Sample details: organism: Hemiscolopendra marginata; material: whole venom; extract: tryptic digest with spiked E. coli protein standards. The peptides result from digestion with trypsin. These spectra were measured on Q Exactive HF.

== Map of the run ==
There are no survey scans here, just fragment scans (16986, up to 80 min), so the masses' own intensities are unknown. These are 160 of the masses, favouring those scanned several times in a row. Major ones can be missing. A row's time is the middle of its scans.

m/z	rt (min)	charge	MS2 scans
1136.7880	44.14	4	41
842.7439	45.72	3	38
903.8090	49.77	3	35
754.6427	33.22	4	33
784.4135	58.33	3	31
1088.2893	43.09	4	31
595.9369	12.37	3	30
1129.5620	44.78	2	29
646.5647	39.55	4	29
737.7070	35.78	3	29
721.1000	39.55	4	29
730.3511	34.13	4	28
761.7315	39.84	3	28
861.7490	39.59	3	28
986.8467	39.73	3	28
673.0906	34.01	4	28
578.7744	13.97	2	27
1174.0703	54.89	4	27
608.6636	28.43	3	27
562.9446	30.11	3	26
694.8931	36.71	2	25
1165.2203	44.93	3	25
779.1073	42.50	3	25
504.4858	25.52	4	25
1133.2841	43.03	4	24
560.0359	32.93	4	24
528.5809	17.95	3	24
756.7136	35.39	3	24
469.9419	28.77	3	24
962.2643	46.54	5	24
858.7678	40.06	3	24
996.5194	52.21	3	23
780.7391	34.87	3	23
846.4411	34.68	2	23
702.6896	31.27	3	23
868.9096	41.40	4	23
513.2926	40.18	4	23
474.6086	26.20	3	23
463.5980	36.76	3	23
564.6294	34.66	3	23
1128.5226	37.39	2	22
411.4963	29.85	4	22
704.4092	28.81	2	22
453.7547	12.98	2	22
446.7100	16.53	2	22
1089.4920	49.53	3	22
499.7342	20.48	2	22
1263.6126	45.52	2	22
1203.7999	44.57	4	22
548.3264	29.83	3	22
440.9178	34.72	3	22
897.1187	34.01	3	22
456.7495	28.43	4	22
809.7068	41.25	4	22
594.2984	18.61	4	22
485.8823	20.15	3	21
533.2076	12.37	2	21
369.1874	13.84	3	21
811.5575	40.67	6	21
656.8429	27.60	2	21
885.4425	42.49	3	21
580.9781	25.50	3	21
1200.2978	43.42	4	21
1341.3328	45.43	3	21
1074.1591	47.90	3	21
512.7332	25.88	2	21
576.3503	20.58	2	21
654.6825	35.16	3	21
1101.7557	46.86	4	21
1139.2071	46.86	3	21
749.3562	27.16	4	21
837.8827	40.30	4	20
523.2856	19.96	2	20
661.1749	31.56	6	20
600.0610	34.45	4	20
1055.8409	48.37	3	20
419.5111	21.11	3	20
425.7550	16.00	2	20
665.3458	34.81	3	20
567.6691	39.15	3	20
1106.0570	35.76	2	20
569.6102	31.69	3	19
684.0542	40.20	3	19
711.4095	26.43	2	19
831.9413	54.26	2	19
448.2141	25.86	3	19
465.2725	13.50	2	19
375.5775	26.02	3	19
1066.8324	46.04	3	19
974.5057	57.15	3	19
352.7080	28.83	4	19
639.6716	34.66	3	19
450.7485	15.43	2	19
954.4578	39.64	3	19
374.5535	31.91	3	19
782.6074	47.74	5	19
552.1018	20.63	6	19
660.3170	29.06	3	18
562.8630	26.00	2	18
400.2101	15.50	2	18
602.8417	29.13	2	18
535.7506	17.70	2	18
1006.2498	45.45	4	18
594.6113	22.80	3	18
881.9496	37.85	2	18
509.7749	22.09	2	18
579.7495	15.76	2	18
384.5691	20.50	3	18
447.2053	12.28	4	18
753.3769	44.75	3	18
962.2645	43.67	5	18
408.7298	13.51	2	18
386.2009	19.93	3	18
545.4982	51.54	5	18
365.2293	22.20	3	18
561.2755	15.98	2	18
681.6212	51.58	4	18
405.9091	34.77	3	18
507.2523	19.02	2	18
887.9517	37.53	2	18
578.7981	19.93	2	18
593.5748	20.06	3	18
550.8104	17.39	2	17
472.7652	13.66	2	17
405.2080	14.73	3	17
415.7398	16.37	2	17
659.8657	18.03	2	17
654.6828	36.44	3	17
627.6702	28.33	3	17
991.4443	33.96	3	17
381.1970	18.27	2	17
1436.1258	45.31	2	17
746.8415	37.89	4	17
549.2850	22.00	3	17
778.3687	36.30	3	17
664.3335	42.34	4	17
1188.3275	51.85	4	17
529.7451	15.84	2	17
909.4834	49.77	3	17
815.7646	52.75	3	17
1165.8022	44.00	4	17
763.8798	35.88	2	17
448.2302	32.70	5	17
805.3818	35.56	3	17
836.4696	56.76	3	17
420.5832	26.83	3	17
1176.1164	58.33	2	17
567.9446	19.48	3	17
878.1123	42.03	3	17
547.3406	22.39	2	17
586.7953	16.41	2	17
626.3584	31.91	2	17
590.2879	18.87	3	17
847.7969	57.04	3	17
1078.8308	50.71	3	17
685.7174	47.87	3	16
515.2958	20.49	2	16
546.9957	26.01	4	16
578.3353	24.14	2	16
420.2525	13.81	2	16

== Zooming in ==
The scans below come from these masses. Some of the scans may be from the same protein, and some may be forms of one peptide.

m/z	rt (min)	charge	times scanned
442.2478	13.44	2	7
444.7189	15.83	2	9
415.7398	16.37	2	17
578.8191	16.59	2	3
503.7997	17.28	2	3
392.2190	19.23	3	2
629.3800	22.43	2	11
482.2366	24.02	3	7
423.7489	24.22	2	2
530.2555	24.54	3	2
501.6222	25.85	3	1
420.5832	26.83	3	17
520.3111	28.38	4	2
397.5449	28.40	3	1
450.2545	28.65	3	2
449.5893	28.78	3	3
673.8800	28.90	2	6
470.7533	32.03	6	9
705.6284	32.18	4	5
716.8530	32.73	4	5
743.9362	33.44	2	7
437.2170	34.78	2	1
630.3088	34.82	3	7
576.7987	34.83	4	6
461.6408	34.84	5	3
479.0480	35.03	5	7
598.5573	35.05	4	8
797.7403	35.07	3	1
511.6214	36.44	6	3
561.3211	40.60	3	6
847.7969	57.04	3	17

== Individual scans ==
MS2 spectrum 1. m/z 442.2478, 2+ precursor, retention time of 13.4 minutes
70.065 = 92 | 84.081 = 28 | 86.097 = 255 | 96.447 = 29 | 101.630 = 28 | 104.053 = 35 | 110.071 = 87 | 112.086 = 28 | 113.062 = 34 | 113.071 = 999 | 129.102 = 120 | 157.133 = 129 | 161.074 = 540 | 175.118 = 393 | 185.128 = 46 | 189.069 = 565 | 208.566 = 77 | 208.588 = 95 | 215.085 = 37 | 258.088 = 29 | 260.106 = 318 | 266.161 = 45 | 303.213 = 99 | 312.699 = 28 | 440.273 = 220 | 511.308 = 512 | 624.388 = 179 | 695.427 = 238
Peptide call: GMALAHKR
Conf.: 0.90
Also possible: nothing close
Protein: Scol-GGT (A0A646QER6, Hemiscolopendra marginata)
Ions assigned: 84.081 K-NH3 immonium, 86.097 L/I immonium, 104.053 M immonium, 110.071 H immonium, 112.086 R-NH3 immonium, 157.133 int. AL-CO, 161.074 a2, 175.118 y1, 185.128 int. AL, 189.069 b2, 260.106 b3, 266.161 int. HK, 303.213 y2, 312.699 y5^2, 440.273 y3, 511.308 y4, 624.388 y5, 695.427 y6

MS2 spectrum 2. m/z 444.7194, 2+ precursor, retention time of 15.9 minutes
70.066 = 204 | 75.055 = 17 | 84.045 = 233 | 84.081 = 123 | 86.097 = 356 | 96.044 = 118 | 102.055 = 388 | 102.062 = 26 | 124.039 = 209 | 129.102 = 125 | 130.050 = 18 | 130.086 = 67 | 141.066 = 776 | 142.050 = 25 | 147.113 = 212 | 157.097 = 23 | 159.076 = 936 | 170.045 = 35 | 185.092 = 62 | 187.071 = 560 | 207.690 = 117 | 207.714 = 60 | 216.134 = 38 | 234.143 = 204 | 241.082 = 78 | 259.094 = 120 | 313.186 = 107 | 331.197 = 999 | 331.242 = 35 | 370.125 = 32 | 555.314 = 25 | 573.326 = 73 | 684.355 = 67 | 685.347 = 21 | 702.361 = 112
Peptide call: GEEELPSK
Conf.: 0.99
Also possible: nothing close
Protein: Scol-GGT (A0A646QER6, Hemiscolopendra marginata)
Ions assigned: 70.066 P immonium, 84.045 E-H2O immonium, 84.081 K-NH3 immonium, 86.097 L/I immonium, 102.055 E immonium, 129.102 y1-H2O, 130.086 y1-NH3, 147.113 y1, 157.097 int. PS-CO, 159.076 a2, 185.092 int. PS, 187.071 b2, 216.134 y2-H2O, 234.143 y2, 241.082 int. EE-H2O, 259.094 int. EE, 313.186 y3-H2O, 331.197 y3, 555.314 y5-H2O, 573.326 y5, 684.355 y6-H2O, 685.347 y6-NH3, 702.361 y6

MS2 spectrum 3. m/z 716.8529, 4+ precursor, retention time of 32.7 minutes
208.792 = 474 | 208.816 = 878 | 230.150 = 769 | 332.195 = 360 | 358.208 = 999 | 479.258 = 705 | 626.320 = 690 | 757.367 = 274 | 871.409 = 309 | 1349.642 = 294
Peptide call: TKQPEVIDAREEAPAAASENMFFGQK
Conf.: 0.90
Also possible: nothing close
Protein: Scol-GGT (A0A646QER6, Hemiscolopendra marginata)
Ions assigned: 230.150 b2, 332.195 y3, 358.208 b3, 479.258 y4, 626.320 y5, 757.367 y6, 871.409 y7

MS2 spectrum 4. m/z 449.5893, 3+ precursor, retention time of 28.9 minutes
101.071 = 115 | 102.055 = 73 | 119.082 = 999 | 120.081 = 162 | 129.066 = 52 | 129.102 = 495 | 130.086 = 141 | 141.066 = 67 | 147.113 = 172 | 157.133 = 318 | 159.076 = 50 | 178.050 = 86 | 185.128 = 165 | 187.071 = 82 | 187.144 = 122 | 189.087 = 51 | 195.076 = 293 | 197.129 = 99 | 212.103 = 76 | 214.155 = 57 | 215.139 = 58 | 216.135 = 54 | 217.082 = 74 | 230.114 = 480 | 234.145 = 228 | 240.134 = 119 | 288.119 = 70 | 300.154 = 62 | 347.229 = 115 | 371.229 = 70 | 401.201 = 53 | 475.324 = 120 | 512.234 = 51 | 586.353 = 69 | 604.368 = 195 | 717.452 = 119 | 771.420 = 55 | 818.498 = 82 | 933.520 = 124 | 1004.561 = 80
Peptide call: TQLADTLEKISK
Conf.: 0.99
Also possible: nothing close
Protein: Scol-GGT (A0A646QER6, Hemiscolopendra marginata)
Ions assigned: 101.071 Q immonium, 102.055 E immonium, 129.102 y1-H2O, 130.086 y1-NH3, 147.113 y1, 212.103 b2-H2O, 216.135 y2-H2O, 230.114 b2, 234.145 y2, 288.119 int. ADT, 300.154 int. LAD, 347.229 y3, 371.229 int. LEK, 401.201 int. LADT, 475.324 y4, 512.234 b5-NH3, 586.353 y5-H2O, 604.368 y5, 717.452 y6, 818.498 y7, 933.520 y8, 1004.561 y9

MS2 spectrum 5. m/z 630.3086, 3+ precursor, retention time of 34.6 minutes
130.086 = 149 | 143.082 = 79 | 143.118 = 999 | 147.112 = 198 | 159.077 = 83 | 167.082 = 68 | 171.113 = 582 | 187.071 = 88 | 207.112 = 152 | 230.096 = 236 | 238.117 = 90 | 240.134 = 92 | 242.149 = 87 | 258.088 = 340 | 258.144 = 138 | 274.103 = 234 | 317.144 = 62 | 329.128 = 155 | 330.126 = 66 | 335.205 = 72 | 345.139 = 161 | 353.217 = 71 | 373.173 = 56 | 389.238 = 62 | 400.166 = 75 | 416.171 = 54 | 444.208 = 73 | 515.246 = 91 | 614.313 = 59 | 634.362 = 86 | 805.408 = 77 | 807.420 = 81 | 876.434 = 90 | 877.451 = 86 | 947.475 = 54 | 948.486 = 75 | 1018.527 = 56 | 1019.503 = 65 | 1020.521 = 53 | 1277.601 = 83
Peptide call: AVASDAVPC(cam)AAAGDIMLEK
Conf.: 0.99
Also possible: nothing close
Protein: Scol-GGT (A0A646QER6, Hemiscolopendra marginata)
Ions assigned: 130.086 y1-NH3, 143.082 int. AA, 143.118 a2, 147.112 y1, 159.077 int. AS, 171.113 b2, 187.071 int. DA, 230.096 int. PC(cam)-CO, 242.149 b3, 258.088 int. PC(cam), 258.144 y2-H2O, 274.103 int. ASD, 329.128 int. PC(cam)A, 345.139 int. ASDA, 373.173 int. VASD, 389.238 y3, 400.166 int. PC(cam)AA, 444.208 b5, 515.246 b6, 614.313 b7, 805.408 y7, 947.475 y9, 1018.527 y10

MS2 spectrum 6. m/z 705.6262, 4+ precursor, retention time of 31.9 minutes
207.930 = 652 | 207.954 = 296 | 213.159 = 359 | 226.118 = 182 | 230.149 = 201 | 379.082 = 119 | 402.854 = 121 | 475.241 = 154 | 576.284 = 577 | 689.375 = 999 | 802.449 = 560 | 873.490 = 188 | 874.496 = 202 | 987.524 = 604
Peptide call: VLDKFHFTKDSVADTKNAILTYHR
Conf.: 0.90
Also possible: nothing close
Protein: Scol-GGT (A0A646QER6, Hemiscolopendra marginata)
Ions assigned: 213.159 b2, 230.149 int. TK, 475.241 y3, 576.284 y4, 689.375 y5, 802.449 y6, 873.490 y7, 874.496 y7 isotope, 987.524 y8

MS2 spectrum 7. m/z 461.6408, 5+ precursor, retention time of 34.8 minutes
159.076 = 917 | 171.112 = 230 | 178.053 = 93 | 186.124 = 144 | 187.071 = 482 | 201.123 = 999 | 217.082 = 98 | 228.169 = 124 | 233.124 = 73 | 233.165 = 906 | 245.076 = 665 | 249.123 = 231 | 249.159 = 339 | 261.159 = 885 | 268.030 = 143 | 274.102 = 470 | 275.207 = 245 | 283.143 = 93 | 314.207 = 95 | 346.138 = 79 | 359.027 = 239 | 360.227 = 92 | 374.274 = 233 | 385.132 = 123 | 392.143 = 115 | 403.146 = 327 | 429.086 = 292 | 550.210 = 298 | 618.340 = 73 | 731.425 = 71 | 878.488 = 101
Peptide call: SADEFYLGETGKKFLEDVKK
Conf.: 0.90
Also possible: nothing close
Protein: Scol-GGT (A0A646QER6, Hemiscolopendra marginata)
Ions assigned: 159.076 b2, 274.102 b3, 275.207 y2, 374.274 y3, 385.132 b4-H2O, 392.143 int. DEF, 403.146 b4, 550.210 b5, 618.340 y5, 731.425 y6, 878.488 y7

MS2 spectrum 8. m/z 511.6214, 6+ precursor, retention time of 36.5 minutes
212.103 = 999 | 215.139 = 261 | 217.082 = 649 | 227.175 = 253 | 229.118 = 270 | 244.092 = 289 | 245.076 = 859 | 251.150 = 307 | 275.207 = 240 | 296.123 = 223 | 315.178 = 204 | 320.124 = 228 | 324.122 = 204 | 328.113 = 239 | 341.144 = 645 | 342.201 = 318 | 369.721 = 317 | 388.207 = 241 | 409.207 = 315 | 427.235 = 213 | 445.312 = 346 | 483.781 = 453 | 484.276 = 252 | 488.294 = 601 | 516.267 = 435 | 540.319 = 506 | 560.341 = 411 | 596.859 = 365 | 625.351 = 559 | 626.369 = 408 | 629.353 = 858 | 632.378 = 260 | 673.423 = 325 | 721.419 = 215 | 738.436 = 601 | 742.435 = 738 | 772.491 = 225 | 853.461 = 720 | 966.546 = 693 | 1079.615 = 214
Peptide call: LHHQLIPNEIEVEPRFPKDVLDGLKK
Conf.: 0.90
Also possible: nothing close
Protein: a variant or close relative of Scol-GGT (A0A646QER6, Hemiscolopendra marginata)
Ions assigned: 251.150 b2, 275.207 y2, 315.178 b5^2, 341.144 int. PNE, 342.201 int. IEV, 388.207 b3, 445.312 y4, 516.267 b4, 560.341 y5, 629.353 b5, 673.423 y6, 742.435 b6, 772.491 y7

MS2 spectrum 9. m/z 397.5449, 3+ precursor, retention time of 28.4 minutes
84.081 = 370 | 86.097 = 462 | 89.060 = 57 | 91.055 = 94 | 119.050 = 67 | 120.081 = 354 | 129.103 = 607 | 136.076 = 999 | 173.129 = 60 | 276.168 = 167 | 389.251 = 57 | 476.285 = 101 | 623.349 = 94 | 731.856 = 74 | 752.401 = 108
Peptide call: YFKEFSLTR
Conf.: 0.99
Also possible: nothing close
Protein: Scol-BPFTx (A0A646QEI5, Hemiscolopendra marginata)
Ions assigned: 84.081 K-NH3 immonium, 86.097 L/I immonium, 120.081 F immonium, 136.076 Y immonium, 276.168 y2, 389.251 y3, 476.285 y4, 623.349 y5, 752.401 y6

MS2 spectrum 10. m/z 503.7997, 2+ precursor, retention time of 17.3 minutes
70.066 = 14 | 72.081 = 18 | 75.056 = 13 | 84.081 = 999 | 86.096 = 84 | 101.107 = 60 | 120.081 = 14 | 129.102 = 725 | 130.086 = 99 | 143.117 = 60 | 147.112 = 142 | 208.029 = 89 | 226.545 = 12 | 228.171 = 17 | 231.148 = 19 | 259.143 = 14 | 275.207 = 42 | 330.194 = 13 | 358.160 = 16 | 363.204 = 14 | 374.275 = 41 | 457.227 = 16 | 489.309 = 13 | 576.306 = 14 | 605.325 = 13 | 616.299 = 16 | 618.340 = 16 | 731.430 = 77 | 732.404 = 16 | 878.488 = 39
Compared with scan 7, this peptide measures about 1297.58 Da lighter. Recurring here: that scan's y2, y3, y5, y6 and y7.
Peptide call: KFLEDVKK
Conf.: 0.99
Also possible: nothing close
Protein: Scol-GGT (A0A646QER6, Hemiscolopendra marginata)
Ions assigned: 72.081 V immonium, 84.081 K-NH3 immonium, 86.096 L/I immonium, 101.107 a1, 120.081 F immonium, 129.102 y1-H2O, 130.086 y1-NH3, 147.112 y1, 259.143 b2-NH3, 275.207 y2, 358.160 int. LED, 374.275 y3, 457.227 int. LEDV, 489.309 y4, 616.299 b5-NH3, 618.340 y5, 731.430 y6, 732.404 b6, 878.488 y7

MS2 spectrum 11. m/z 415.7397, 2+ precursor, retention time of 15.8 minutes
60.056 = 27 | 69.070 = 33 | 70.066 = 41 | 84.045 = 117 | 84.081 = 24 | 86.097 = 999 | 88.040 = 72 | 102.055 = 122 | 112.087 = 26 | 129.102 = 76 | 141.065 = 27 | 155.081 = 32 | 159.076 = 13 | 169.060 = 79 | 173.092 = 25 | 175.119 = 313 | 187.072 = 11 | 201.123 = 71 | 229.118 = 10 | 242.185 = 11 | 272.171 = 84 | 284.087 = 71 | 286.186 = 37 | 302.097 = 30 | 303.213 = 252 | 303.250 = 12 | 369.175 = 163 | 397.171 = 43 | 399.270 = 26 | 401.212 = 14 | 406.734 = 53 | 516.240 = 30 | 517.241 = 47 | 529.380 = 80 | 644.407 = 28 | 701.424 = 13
Peptide call: EGDILKR
Conf.: 0.99
Also possible: nothing close
Protein: Scol-GGT (A0A646QER6, Hemiscolopendra marginata)
Ions assigned: 84.045 E-H2O immonium, 84.081 K-NH3 immonium, 86.097 L/I immonium, 88.040 D immonium, 102.055 a1, 112.087 R-NH3 immonium, 159.076 a2, 169.060 b2-H2O, 175.119 y1, 187.072 b2, 201.123 int. DI-CO, 229.118 int. DI, 242.185 int. LK, 284.087 b3-H2O, 286.186 y2-NH3, 302.097 b3, 303.213 y2, 397.171 b4-H2O, 399.270 y3-NH3, 406.734 parent-H2O^2, 529.380 y4, 644.407 y5, 701.424 y6

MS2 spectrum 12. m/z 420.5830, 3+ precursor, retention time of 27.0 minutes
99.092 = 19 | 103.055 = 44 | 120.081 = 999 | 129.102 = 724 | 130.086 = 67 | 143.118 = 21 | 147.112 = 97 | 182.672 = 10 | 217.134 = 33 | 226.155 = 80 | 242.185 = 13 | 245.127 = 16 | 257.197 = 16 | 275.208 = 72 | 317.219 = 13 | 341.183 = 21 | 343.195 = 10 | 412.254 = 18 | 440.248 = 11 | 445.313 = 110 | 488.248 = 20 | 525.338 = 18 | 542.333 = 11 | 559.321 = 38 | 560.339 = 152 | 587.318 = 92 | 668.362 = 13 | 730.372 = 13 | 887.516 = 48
Relative to scan 8, the neutral mass is about 1804.96 Da lighter. The peaks in common include that scan's y2, y4 and y5.
Peptide call: FPKDVLDGLKK
Conf.: 0.99
Also possible: nothing close
Protein: a variant or close relative of Scol-GGT (A0A646QER6, Hemiscolopendra marginata)
Ions assigned: 120.081 F immonium, 129.102 y1-H2O, 130.086 y1-NH3, 147.112 y1, 217.134 a2, 226.155 int. PK, 242.185 int. LK, 245.127 b2, 257.197 y2-H2O, 275.208 y2, 341.183 int. PKD, 343.195 int. KDV, 440.248 int. PKDV, 445.313 y4, 488.248 b4, 542.333 y5-H2O, 559.321 a5, 560.339 y5, 587.318 b5, 668.362 int. PKDVLD, 887.516 y8

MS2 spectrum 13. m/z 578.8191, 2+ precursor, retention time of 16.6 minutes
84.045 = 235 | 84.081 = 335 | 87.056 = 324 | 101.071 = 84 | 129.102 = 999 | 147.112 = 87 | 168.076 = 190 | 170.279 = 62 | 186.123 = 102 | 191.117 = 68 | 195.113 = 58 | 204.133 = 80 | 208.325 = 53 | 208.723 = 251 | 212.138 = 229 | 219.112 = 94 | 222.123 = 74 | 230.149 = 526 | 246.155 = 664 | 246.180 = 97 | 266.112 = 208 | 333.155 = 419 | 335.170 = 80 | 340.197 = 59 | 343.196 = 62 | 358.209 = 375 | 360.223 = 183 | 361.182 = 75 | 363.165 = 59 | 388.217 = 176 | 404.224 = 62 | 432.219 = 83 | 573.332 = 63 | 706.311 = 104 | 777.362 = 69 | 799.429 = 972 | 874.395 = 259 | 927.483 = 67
Peptide call: TKQPEVIDAR
Conf.: 0.99
Also possible: nothing close
Protein: Scol-GGT (A0A646QER6, Hemiscolopendra marginata)
Ions assigned: 84.045 E-H2O immonium, 84.081 K-NH3 immonium, 101.071 Q immonium, 212.138 b2-H2O, 230.149 b2, 246.155 y2, 340.197 b3-H2O, 358.209 b3, 361.182 y3, 573.332 y5, 799.429 y7, 927.483 y8

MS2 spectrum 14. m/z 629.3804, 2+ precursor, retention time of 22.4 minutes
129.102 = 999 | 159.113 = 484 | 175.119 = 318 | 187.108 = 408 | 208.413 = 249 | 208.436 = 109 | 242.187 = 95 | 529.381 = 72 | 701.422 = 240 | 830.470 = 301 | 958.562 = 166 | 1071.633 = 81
Against scan 11, the neutral mass is about 427.28 Da heavier. The peaks in common include scan 11's y1, y4 and y6.
Peptide call: SVLKEGDILKR
Conf.: 0.99
Also possible: nothing close
Protein: Scol-GGT (A0A646QER6, Hemiscolopendra marginata)
Ions assigned: 159.113 a2, 175.119 y1, 187.108 b2, 242.187 int. LK, 529.381 y4, 701.422 y6, 830.470 y7, 958.562 y8, 1071.633 y9

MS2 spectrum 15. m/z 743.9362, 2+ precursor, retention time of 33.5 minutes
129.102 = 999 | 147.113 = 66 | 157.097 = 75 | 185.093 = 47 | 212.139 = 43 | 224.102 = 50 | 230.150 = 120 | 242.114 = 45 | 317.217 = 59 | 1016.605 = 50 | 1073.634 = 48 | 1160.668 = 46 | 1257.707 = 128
Peptide call: TKPSGPFGSLVVGIK
Conf.: 0.90
Also possible: nothing close
Protein: a variant or close relative of Scol-GGT (A0A646QER6, Hemiscolopendra marginata)
Ions assigned: 129.102 y1-H2O, 147.113 y1, 212.139 b2-H2O, 224.102 int. PSG-H2O, 230.150 b2, 242.114 int. PSG, 317.217 y3, 1016.605 y10, 1073.634 y11, 1160.668 y12, 1257.707 y13

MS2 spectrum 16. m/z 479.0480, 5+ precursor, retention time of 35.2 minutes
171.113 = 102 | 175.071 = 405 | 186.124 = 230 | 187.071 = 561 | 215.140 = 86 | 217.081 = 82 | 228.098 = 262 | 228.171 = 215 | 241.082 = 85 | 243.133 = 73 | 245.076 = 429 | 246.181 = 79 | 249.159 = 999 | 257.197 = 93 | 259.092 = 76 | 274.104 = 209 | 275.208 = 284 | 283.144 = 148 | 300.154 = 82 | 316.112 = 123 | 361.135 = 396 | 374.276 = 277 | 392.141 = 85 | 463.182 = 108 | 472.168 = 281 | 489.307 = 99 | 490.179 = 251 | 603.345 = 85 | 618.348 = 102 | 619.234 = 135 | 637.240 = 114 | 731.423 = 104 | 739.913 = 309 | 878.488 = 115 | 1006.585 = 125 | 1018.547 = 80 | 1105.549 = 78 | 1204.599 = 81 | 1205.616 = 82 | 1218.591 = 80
Relative to scan 7, this peptide measures about 87.04 Da heavier. The peaks in common include that scan's y2, y3, y5, y6 and y7. Moved by the same mass: scan 7's b3 to 361.135 (b4 here), b4 to 490.179 (b5 here), b5 to 637.240 (b6 here).
Peptide call: SSADEFYLGETGKKFLEDVKK
Conf.: 0.99
Also possible: nothing close
Protein: Scol-GGT (A0A646QER6, Hemiscolopendra marginata)
Ions assigned: 171.113 int. LG, 175.071 b2, 186.124 int. GK, 187.071 int. AD, 215.140 int. LE-CO, 217.081 int. DE-CO, 228.098 b3-H2O, 228.171 int. VK, 243.133 int. LE, 245.076 int. DE, 257.197 y2-H2O, 274.104 int. SAD, 275.208 y2, 300.154 int. LGE, 316.112 int. ADE, 361.135 b4, 374.276 y3, 463.182 int. ADEF, 472.168 b5-H2O, 489.307 y4, 490.179 b5, 618.348 y5, 619.234 b6-H2O, 637.240 b6, 731.423 y6, 739.913 y13^2, 878.488 y7, 1006.585 y8

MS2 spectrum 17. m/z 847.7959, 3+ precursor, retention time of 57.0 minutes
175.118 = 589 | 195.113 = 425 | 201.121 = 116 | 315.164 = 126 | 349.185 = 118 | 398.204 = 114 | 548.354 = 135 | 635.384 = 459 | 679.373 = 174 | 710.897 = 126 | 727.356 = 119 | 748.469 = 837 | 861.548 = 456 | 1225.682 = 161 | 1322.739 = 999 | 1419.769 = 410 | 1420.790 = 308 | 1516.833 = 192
Peptide call: LSGGLTFYSVPPPGSGYILSFILR
Conf.: 0.90
Also possible: nothing close
Protein: Scol-GGT (A0A646QER6, Hemiscolopendra marginata)
Ions assigned: 175.118 y1, 195.113 int. PP, 201.121 b2, 315.164 b4, 349.185 int. PPPG, 548.354 y4, 635.384 y5, 748.469 y6, 861.548 y7, 1225.682 y11, 1322.739 y12, 1419.769 y13, 1516.833 y14

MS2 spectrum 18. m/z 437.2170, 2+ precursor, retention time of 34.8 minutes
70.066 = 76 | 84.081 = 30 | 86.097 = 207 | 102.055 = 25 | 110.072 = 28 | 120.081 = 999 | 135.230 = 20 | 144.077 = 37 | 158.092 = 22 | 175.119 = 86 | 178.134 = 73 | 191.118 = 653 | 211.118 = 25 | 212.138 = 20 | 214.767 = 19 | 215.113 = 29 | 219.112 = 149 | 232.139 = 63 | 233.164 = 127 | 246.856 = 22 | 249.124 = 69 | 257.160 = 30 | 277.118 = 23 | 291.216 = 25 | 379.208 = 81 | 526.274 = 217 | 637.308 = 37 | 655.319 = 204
Peptide call: AFEFFGR
Conf.: 0.99
Also possible: nothing close
Protein: Scol-BPFTx (A0A646QEI5, Hemiscolopendra marginata)
Ions assigned: 102.055 E immonium, 120.081 F immonium, 158.092 y1-NH3, 175.119 y1, 191.118 a2, 215.113 y2-NH3, 219.112 b2, 232.139 y2, 249.124 int. FE-CO, 277.118 int. FE, 379.208 y3, 526.274 y4, 637.308 y5-H2O, 655.319 y5

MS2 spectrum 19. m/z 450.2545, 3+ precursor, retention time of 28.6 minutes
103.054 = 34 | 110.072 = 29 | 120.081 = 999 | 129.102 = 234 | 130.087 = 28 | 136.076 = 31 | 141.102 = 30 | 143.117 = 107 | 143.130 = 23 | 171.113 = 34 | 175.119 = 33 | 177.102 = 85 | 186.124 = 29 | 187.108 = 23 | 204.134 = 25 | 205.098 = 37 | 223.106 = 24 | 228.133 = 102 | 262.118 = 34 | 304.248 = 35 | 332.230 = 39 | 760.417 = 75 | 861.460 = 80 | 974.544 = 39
Peptide call: FGGILTAEDLK(cam)K
Conf.: 0.40
Also possible: FGGILTAEDLKK(cam) (prob. 0.25); something else (prob. 0.35)
Protein: Scol-GGT (A0A646QER6, Hemiscolopendra marginata), if the peptide is right
Ions assigned, taking the likeliest candidate: 120.081 F immonium, 129.102 y1-H2O, 130.087 y1-NH3, 143.117 int. GI-CO, 171.113 int. GI, 177.102 a2, 205.098 b2, 228.133 int. GGI, 262.118 b3, 332.230 y2, 760.417 y6, 861.460 y7, 974.544 y8

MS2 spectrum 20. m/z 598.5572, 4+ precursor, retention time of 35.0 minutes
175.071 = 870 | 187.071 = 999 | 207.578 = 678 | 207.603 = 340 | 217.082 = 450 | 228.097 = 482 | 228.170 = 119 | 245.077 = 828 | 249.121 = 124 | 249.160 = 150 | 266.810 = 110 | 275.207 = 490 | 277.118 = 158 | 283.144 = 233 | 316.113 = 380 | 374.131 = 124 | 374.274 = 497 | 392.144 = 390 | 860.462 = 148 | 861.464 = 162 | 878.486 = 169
The same neutral mass as scan 16, in a different charge state and at about the same time. Recurring here: scan 16's b2, y2, y3 and y7.
Peptide call: SSADEFYLGETGKKFLEDVKK
Conf.: 0.60
Also possible: something else (prob. 0.40)
Protein: Scol-GGT (A0A646QER6, Hemiscolopendra marginata), if the peptide is right
Ions assigned: 175.071 b2, 228.097 b3-H2O, 275.207 y2, 316.113 int. ADE, 374.274 y3, 392.144 int. DEF, 861.464 y7-NH3, 878.486 y7

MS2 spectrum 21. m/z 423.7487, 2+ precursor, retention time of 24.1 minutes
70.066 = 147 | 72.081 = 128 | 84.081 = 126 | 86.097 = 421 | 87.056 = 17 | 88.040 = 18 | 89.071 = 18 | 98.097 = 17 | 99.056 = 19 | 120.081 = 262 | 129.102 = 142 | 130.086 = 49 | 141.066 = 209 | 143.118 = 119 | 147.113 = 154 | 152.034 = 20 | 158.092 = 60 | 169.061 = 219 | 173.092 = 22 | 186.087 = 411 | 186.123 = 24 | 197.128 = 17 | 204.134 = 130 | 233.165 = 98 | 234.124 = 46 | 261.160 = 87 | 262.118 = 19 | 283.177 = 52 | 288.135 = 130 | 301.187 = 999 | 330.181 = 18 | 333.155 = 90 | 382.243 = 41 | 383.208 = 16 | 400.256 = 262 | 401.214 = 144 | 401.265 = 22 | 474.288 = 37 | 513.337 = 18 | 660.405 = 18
Peptide call: ANFIVPGK at M+1
Conf.: 0.99
Also possible: nothing close
Protein: a variant or close relative of Scol-GGT (A0A646QER6, Hemiscolopendra marginata)
Ions assigned: 70.066 P immonium, 72.081 V immonium, 84.081 K-NH3 immonium, 86.097 L/I immonium, 87.056 N immonium, 120.081 F immonium, 129.102 y1-H2O, 130.086 y1-NH3, 147.113 y1, 158.092 a2, 169.061 b2-NH3, 186.087 b2, 186.123 y2-H2O, 197.128 int. VP, 204.134 y2, 233.165 int. FI-CO, 234.124 int. NF-CO, 261.160 int. FI, 262.118 int. NF, 283.177 y3-H2O, 301.187 y3, 333.155 b3, 382.243 y4-H2O, 400.256 y4, 513.337 y5, 660.405 y6

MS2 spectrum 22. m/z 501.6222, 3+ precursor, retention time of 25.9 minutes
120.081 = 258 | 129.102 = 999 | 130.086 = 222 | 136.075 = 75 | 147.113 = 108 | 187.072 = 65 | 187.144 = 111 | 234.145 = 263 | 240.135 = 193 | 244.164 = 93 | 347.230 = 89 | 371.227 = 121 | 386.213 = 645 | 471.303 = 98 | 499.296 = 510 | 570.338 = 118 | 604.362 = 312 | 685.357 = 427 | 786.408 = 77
Compared with scan 4, this peptide measures about 156.10 Da heavier. Shared peaks include scan 4's y1, y2, y3 and y5. Moved by the same mass: that scan's b2 to 386.213 (b3 here).
Peptide call: RTQLADTLEKISK
Conf.: 0.99
Also possible: nothing close
Protein: Scol-GGT (A0A646QER6, Hemiscolopendra marginata)
Ions assigned: 129.102 y1-H2O, 130.086 y1-NH3, 147.113 y1, 187.072 int. AD, 234.145 y2, 347.230 y3, 371.227 int. LEK, 386.213 b3, 471.303 a4, 499.296 b4, 570.338 b5, 604.362 y5, 685.357 b6, 786.408 b7

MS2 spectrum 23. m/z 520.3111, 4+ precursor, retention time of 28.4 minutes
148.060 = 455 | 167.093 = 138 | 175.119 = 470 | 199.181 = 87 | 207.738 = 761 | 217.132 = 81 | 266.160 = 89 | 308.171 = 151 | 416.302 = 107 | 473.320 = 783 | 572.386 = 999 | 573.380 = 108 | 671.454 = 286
Peptide call: IGHKTKPSGPFGSLVVGIKR
Conf.: 0.90
Also possible: nothing close
Protein: a variant or close relative of Scol-GGT (A0A646QER6, Hemiscolopendra marginata)
Ions assigned: 175.119 y1, 266.160 int. HK, 308.171 b3, 473.320 y4, 572.386 y5, 671.454 y6

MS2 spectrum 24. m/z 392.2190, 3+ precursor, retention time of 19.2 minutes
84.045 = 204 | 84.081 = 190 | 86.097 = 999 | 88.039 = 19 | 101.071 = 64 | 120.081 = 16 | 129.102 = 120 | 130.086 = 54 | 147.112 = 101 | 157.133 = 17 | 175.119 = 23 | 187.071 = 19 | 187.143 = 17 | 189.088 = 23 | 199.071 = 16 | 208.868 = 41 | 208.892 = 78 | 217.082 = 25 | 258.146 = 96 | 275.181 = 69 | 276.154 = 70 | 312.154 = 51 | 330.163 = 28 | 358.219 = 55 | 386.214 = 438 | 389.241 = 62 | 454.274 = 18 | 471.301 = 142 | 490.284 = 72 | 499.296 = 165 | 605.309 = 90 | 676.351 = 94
Relative to scan 22, this peptide measures about 328.21 Da lighter. The peaks in common include scan 22's b3, b4 and y1. Moved by the same mass: scan 22's y5 to 276.154 (y2 here).
Peptide call: RTQLADTLEK
Conf.: 0.99
Also possible: nothing close
Protein: Scol-GGT (A0A646QER6, Hemiscolopendra marginata)
Ions assigned: 84.045 E-H2O immonium, 84.081 K-NH3 immonium, 86.097 L/I immonium, 88.039 D immonium, 101.071 Q immonium, 129.102 y1-H2O, 130.086 y1-NH3, 147.112 y1, 187.071 int. AD, 199.071 int. DT-H2O, 217.082 int. DT, 258.146 y2-H2O, 276.154 y2, 330.163 y6-NH3^2, 358.219 a3, 386.214 b3, 389.241 y3, 471.301 a4, 490.284 y4, 499.296 b4, 605.309 y5, 676.351 y6

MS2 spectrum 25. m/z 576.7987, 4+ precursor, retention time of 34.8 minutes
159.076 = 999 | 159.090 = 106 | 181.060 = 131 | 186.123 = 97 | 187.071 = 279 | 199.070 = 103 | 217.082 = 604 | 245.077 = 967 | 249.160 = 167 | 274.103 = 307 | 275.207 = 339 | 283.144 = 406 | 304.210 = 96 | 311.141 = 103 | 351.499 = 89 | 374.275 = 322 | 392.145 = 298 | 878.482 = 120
Same neutral mass as scan 7, at another charge and at about the same time. The peaks in common include that scan's b2, b3, y2 and y3.
Peptide call: SADEFYLGETGKKFLEDVKK
Conf.: 0.90
Also possible: nothing close
Protein: Scol-GGT (A0A646QER6, Hemiscolopendra marginata)
Ions assigned: 159.076 b2, 274.103 b3, 275.207 y2, 374.275 y3, 392.145 int. DEF

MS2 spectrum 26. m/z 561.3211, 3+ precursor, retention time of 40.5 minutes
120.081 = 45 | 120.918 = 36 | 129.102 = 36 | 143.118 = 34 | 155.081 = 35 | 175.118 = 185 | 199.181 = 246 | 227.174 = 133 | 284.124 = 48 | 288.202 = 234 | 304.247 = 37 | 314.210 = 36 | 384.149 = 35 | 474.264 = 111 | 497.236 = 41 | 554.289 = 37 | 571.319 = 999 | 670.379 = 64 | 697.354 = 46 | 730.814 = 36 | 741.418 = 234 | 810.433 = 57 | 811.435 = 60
Peptide call: ILSAEGGLSIAVPGELR
Conf.: 0.99
Also possible: nothing close
Protein: Scol-GGT (A0A646QER6, Hemiscolopendra marginata)
Ions assigned: 155.081 int. PG, 175.118 y1, 199.181 a2, 227.174 b2, 284.124 int. PGE, 288.202 y2, 314.210 b3, 474.264 y4, 554.289 y5-NH3, 571.319 b6, 670.379 y6, 741.418 b8, 810.433 b9-H2O, 811.435 b9-H2O isotope

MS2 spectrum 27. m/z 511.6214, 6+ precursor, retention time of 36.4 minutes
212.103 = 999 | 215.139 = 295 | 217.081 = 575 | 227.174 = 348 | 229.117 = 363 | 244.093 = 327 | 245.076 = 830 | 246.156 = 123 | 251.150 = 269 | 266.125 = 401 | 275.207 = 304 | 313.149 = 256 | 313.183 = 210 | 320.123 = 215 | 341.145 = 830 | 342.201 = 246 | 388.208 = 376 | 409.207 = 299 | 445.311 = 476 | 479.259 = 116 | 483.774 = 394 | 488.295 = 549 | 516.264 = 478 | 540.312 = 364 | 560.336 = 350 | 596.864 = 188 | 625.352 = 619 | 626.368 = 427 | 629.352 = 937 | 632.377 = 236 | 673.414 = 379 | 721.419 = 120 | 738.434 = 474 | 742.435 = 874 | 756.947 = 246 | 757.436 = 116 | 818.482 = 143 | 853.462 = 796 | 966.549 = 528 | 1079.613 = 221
The same precursor as scan 8 and at about the same time. Recurring here: scan 8's b2, b3, b4, b5, b6, y2, y4 and y5.
Peptide call: LHHQLIPNEIEVEPRFPKDVLDGLKK
Conf.: 0.90
Also possible: nothing close
Protein: a variant or close relative of Scol-GGT (A0A646QER6, Hemiscolopendra marginata)
Ions assigned: 251.150 b2, 275.207 y2, 341.145 int. PNE, 342.201 int. IEV, 388.208 b3, 445.311 y4, 516.264 b4, 560.336 y5, 629.352 b5, 742.435 b6, 756.947 y13^2

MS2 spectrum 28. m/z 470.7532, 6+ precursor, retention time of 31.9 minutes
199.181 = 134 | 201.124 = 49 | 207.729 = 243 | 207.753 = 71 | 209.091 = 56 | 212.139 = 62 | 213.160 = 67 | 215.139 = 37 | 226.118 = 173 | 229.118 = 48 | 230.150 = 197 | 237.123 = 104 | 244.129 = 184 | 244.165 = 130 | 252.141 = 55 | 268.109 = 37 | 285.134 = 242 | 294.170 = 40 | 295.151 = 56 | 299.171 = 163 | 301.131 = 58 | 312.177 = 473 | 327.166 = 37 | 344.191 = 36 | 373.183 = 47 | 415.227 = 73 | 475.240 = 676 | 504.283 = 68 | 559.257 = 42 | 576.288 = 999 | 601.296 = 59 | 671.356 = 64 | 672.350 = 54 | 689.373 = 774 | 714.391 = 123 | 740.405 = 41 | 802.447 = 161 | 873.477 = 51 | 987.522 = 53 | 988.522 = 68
Same neutral mass as scan 6, at another charge and at about the same time. Shared peaks include scan 6's b2, y3, y4, y5, y6, y7 and y8.
Peptide call: VLDKFHFTKDSVADTKNAILTYHR
Conf.: 0.90
Also possible: nothing close
Protein: Scol-GGT (A0A646QER6, Hemiscolopendra marginata)
Ions assigned: 201.124 int. LD-CO, 212.139 int. TK-H2O, 213.160 b2, 215.139 int. LT, 229.118 int. LD, 230.150 int. TK, 244.129 int. DK, 285.134 int. FH, 295.151 y2-NH3, 299.171 int. NAI, 301.131 int. YH, 312.177 y2, 344.191 int. TKN, 415.227 int. TKNA, 475.240 y3, 504.283 int. LDKF, 559.257 y4-NH3, 576.288 y4, 671.356 y5-H2O, 672.350 y5-NH3, 689.373 y5, 740.405 b6, 802.447 y6, 873.477 y7, 987.522 y8, 988.522 b8

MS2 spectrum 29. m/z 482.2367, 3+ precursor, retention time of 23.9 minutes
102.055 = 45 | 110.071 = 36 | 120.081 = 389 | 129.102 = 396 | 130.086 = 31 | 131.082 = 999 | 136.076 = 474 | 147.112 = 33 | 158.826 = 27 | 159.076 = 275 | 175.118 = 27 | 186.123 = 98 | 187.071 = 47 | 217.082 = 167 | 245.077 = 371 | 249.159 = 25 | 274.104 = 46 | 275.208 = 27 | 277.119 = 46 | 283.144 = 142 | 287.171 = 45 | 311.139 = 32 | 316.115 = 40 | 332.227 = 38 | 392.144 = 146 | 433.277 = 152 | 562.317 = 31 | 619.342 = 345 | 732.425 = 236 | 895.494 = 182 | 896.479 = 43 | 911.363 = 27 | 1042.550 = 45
Against scan 25, this peptide measures about 859.48 Da lighter. The peaks in common include that scan's b2, b3 and y2.
Peptide call: SADEFYLGETGKK
Conf.: 0.99
Also possible: nothing close
Protein: Scol-GGT (A0A646QER6, Hemiscolopendra marginata)
Ions assigned: 102.055 E immonium, 120.081 F immonium, 129.102 y1-H2O, 130.086 y1-NH3, 131.082 a2, 136.076 Y immonium, 147.112 y1, 159.076 b2, 186.123 int. GK, 187.071 int. AD, 217.082 int. DE-CO, 245.077 int. DE, 274.104 b3, 275.208 y2, 277.119 int. EF, 283.144 int. FY-CO, 287.171 int. TGK, 311.139 int. FY, 316.115 int. ADE, 332.227 y3, 392.144 int. DEF, 433.277 y4, 562.317 y5, 619.342 y6, 732.425 y7, 895.494 y8, 1042.550 y9

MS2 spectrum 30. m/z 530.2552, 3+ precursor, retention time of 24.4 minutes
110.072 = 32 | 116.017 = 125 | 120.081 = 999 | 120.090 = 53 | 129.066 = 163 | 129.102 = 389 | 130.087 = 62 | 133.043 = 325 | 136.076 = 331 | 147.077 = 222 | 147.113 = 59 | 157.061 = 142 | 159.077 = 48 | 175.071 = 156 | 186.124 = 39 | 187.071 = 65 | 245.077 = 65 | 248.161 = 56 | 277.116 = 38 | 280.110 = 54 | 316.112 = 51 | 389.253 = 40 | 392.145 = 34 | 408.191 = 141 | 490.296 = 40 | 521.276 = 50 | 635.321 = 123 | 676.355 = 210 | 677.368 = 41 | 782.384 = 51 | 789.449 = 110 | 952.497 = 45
Peptide call: SSADEFYLGETGK(cam)K
Conf.: 0.75
Also possible: something else (prob. 0.25)
Protein: Scol-GGT (A0A646QER6, Hemiscolopendra marginata), if the peptide is right
Ions assigned: 120.081 F immonium, 129.102 y1-H2O, 130.087 y1-NH3, 136.076 Y immonium, 147.077 a2, 147.113 y1, 157.061 b2-H2O, 159.077 int. SA, 175.071 b2, 187.071 int. AD, 245.077 int. DE, 316.112 int. ADE, 389.253 y3, 392.145 int. DEF, 490.296 y4, 676.355 y6, 789.449 y7, 952.497 y8

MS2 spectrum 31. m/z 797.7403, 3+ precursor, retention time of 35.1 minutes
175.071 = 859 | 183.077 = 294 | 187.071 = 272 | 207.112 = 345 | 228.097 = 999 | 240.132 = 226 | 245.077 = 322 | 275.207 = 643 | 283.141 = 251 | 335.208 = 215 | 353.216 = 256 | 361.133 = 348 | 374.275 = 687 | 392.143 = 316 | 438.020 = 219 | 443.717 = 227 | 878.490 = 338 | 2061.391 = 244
The same neutral mass as scan 16, in a different charge state and at about the same time. The peaks in common include scan 16's b2, b4, y2, y3 and y7.
Peptide call: SSADEFYLGETGKKFLEDVKK
Conf.: 0.90
Also possible: nothing close
Protein: Scol-GGT (A0A646QER6, Hemiscolopendra marginata)
Ions assigned: 175.071 b2, 187.071 int. AD, 228.097 b3-H2O, 245.077 int. DE, 275.207 y2, 361.133 b4, 374.275 y3, 392.143 int. DEF, 878.490 y7

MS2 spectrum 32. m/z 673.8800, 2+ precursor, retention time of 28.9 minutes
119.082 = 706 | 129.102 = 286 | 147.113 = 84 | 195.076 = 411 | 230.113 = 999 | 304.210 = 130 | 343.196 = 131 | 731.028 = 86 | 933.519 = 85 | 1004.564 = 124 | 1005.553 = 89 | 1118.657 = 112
Same neutral mass as scan 4, at another charge and at about the same time. The peaks in common include that scan's b2, y1, y8 and y9.
Peptide call: TQLADTLEKISK
Conf.: 0.90
Also possible: nothing close
Protein: Scol-GGT (A0A646QER6, Hemiscolopendra marginata)
Ions assigned: 129.102 y1-H2O, 147.113 y1, 230.113 b2, 343.196 b3, 933.519 y8, 1004.564 y9

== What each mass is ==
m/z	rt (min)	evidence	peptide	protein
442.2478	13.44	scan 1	GMALAHKR	Scol-GGT (A0A646QER6)
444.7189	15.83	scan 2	GEEELPSK	Scol-GGT (A0A646QER6)
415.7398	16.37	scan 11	EGDILKR	Scol-GGT (A0A646QER6)
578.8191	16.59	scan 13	TKQPEVIDAR	Scol-GGT (A0A646QER6)
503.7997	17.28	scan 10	KFLEDVKK	Scol-GGT (A0A646QER6)
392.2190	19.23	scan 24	RTQLADTLEK	Scol-GGT (A0A646QER6)
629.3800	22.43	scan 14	SVLKEGDILKR	Scol-GGT (A0A646QER6)
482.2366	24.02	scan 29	SADEFYLGETGKK	Scol-GGT (A0A646QER6)
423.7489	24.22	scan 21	ANFIVPGK at M+1	a variant or close relative of Scol-GGT (A0A646QER6)
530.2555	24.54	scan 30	SSADEFYLGETGK(cam)K (uncertain)	Scol-GGT (A0A646QER6), if the peptide is right
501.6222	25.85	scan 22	RTQLADTLEKISK	Scol-GGT (A0A646QER6)
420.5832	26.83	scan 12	FPKDVLDGLKK	a variant or close relative of Scol-GGT (A0A646QER6)
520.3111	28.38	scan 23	IGHKTKPSGPFGSLVVGIKR	a variant or close relative of Scol-GGT (A0A646QER6)
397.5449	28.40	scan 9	YFKEFSLTR	Scol-BPFTx (A0A646QEI5)
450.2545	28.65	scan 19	FGGILTAEDLK(cam)K (only a guess)	Scol-GGT (A0A646QER6), if the peptide is right
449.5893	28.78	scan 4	TQLADTLEKISK	Scol-GGT (A0A646QER6)
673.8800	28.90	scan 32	TQLADTLEKISK	Scol-GGT (A0A646QER6)
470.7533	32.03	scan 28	VLDKFHFTKDSVADTKNAILTYHR	Scol-GGT (A0A646QER6)
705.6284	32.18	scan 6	VLDKFHFTKDSVADTKNAILTYHR	Scol-GGT (A0A646QER6)
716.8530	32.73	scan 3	TKQPEVIDAREEAPAAASENMFFGQK	Scol-GGT (A0A646QER6)
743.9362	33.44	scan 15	TKPSGPFGSLVVGIK	a variant or close relative of Scol-GGT (A0A646QER6)
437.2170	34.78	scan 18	AFEFFGR	Scol-BPFTx (A0A646QEI5)
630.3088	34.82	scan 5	AVASDAVPC(cam)AAAGDIMLEK	Scol-GGT (A0A646QER6)
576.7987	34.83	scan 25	SADEFYLGETGKKFLEDVKK	Scol-GGT (A0A646QER6)
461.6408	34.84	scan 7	SADEFYLGETGKKFLEDVKK	Scol-GGT (A0A646QER6)
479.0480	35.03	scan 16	SSADEFYLGETGKKFLEDVKK	Scol-GGT (A0A646QER6)
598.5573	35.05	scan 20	SSADEFYLGETGKKFLEDVKK (uncertain)	Scol-GGT (A0A646QER6), if the peptide is right
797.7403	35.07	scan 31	SSADEFYLGETGKKFLEDVKK	Scol-GGT (A0A646QER6)
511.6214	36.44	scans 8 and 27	LHHQLIPNEIEVEPRFPKDVLDGLKK	a variant or close relative of Scol-GGT (A0A646QER6)
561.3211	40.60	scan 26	ILSAEGGLSIAVPGELR	Scol-GGT (A0A646QER6)
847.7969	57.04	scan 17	LSGGLTFYSVPPPGSGYILSFILR	Scol-GGT (A0A646QER6)

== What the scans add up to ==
- Scans 1, 2, 3, 4, 5, 6, 7, 8, 10, 11, 12, 13, 14, 15, 16, 17, 21, 22, 23, 24, 25, 26, 27, 28, 29, 31 and 32: 22 peptides of Scol-GGT (A0A646QER6, Hemiscolopendra marginata) or of its close relatives. Scans 19, 20 and 30 may belong here too.
- Scans 9 and 18: 2 peptides of Scol-BPFTx (A0A646QEI5, Hemiscolopendra marginata). These scans cover residues 86-92 and 291-299 of its 347 residues.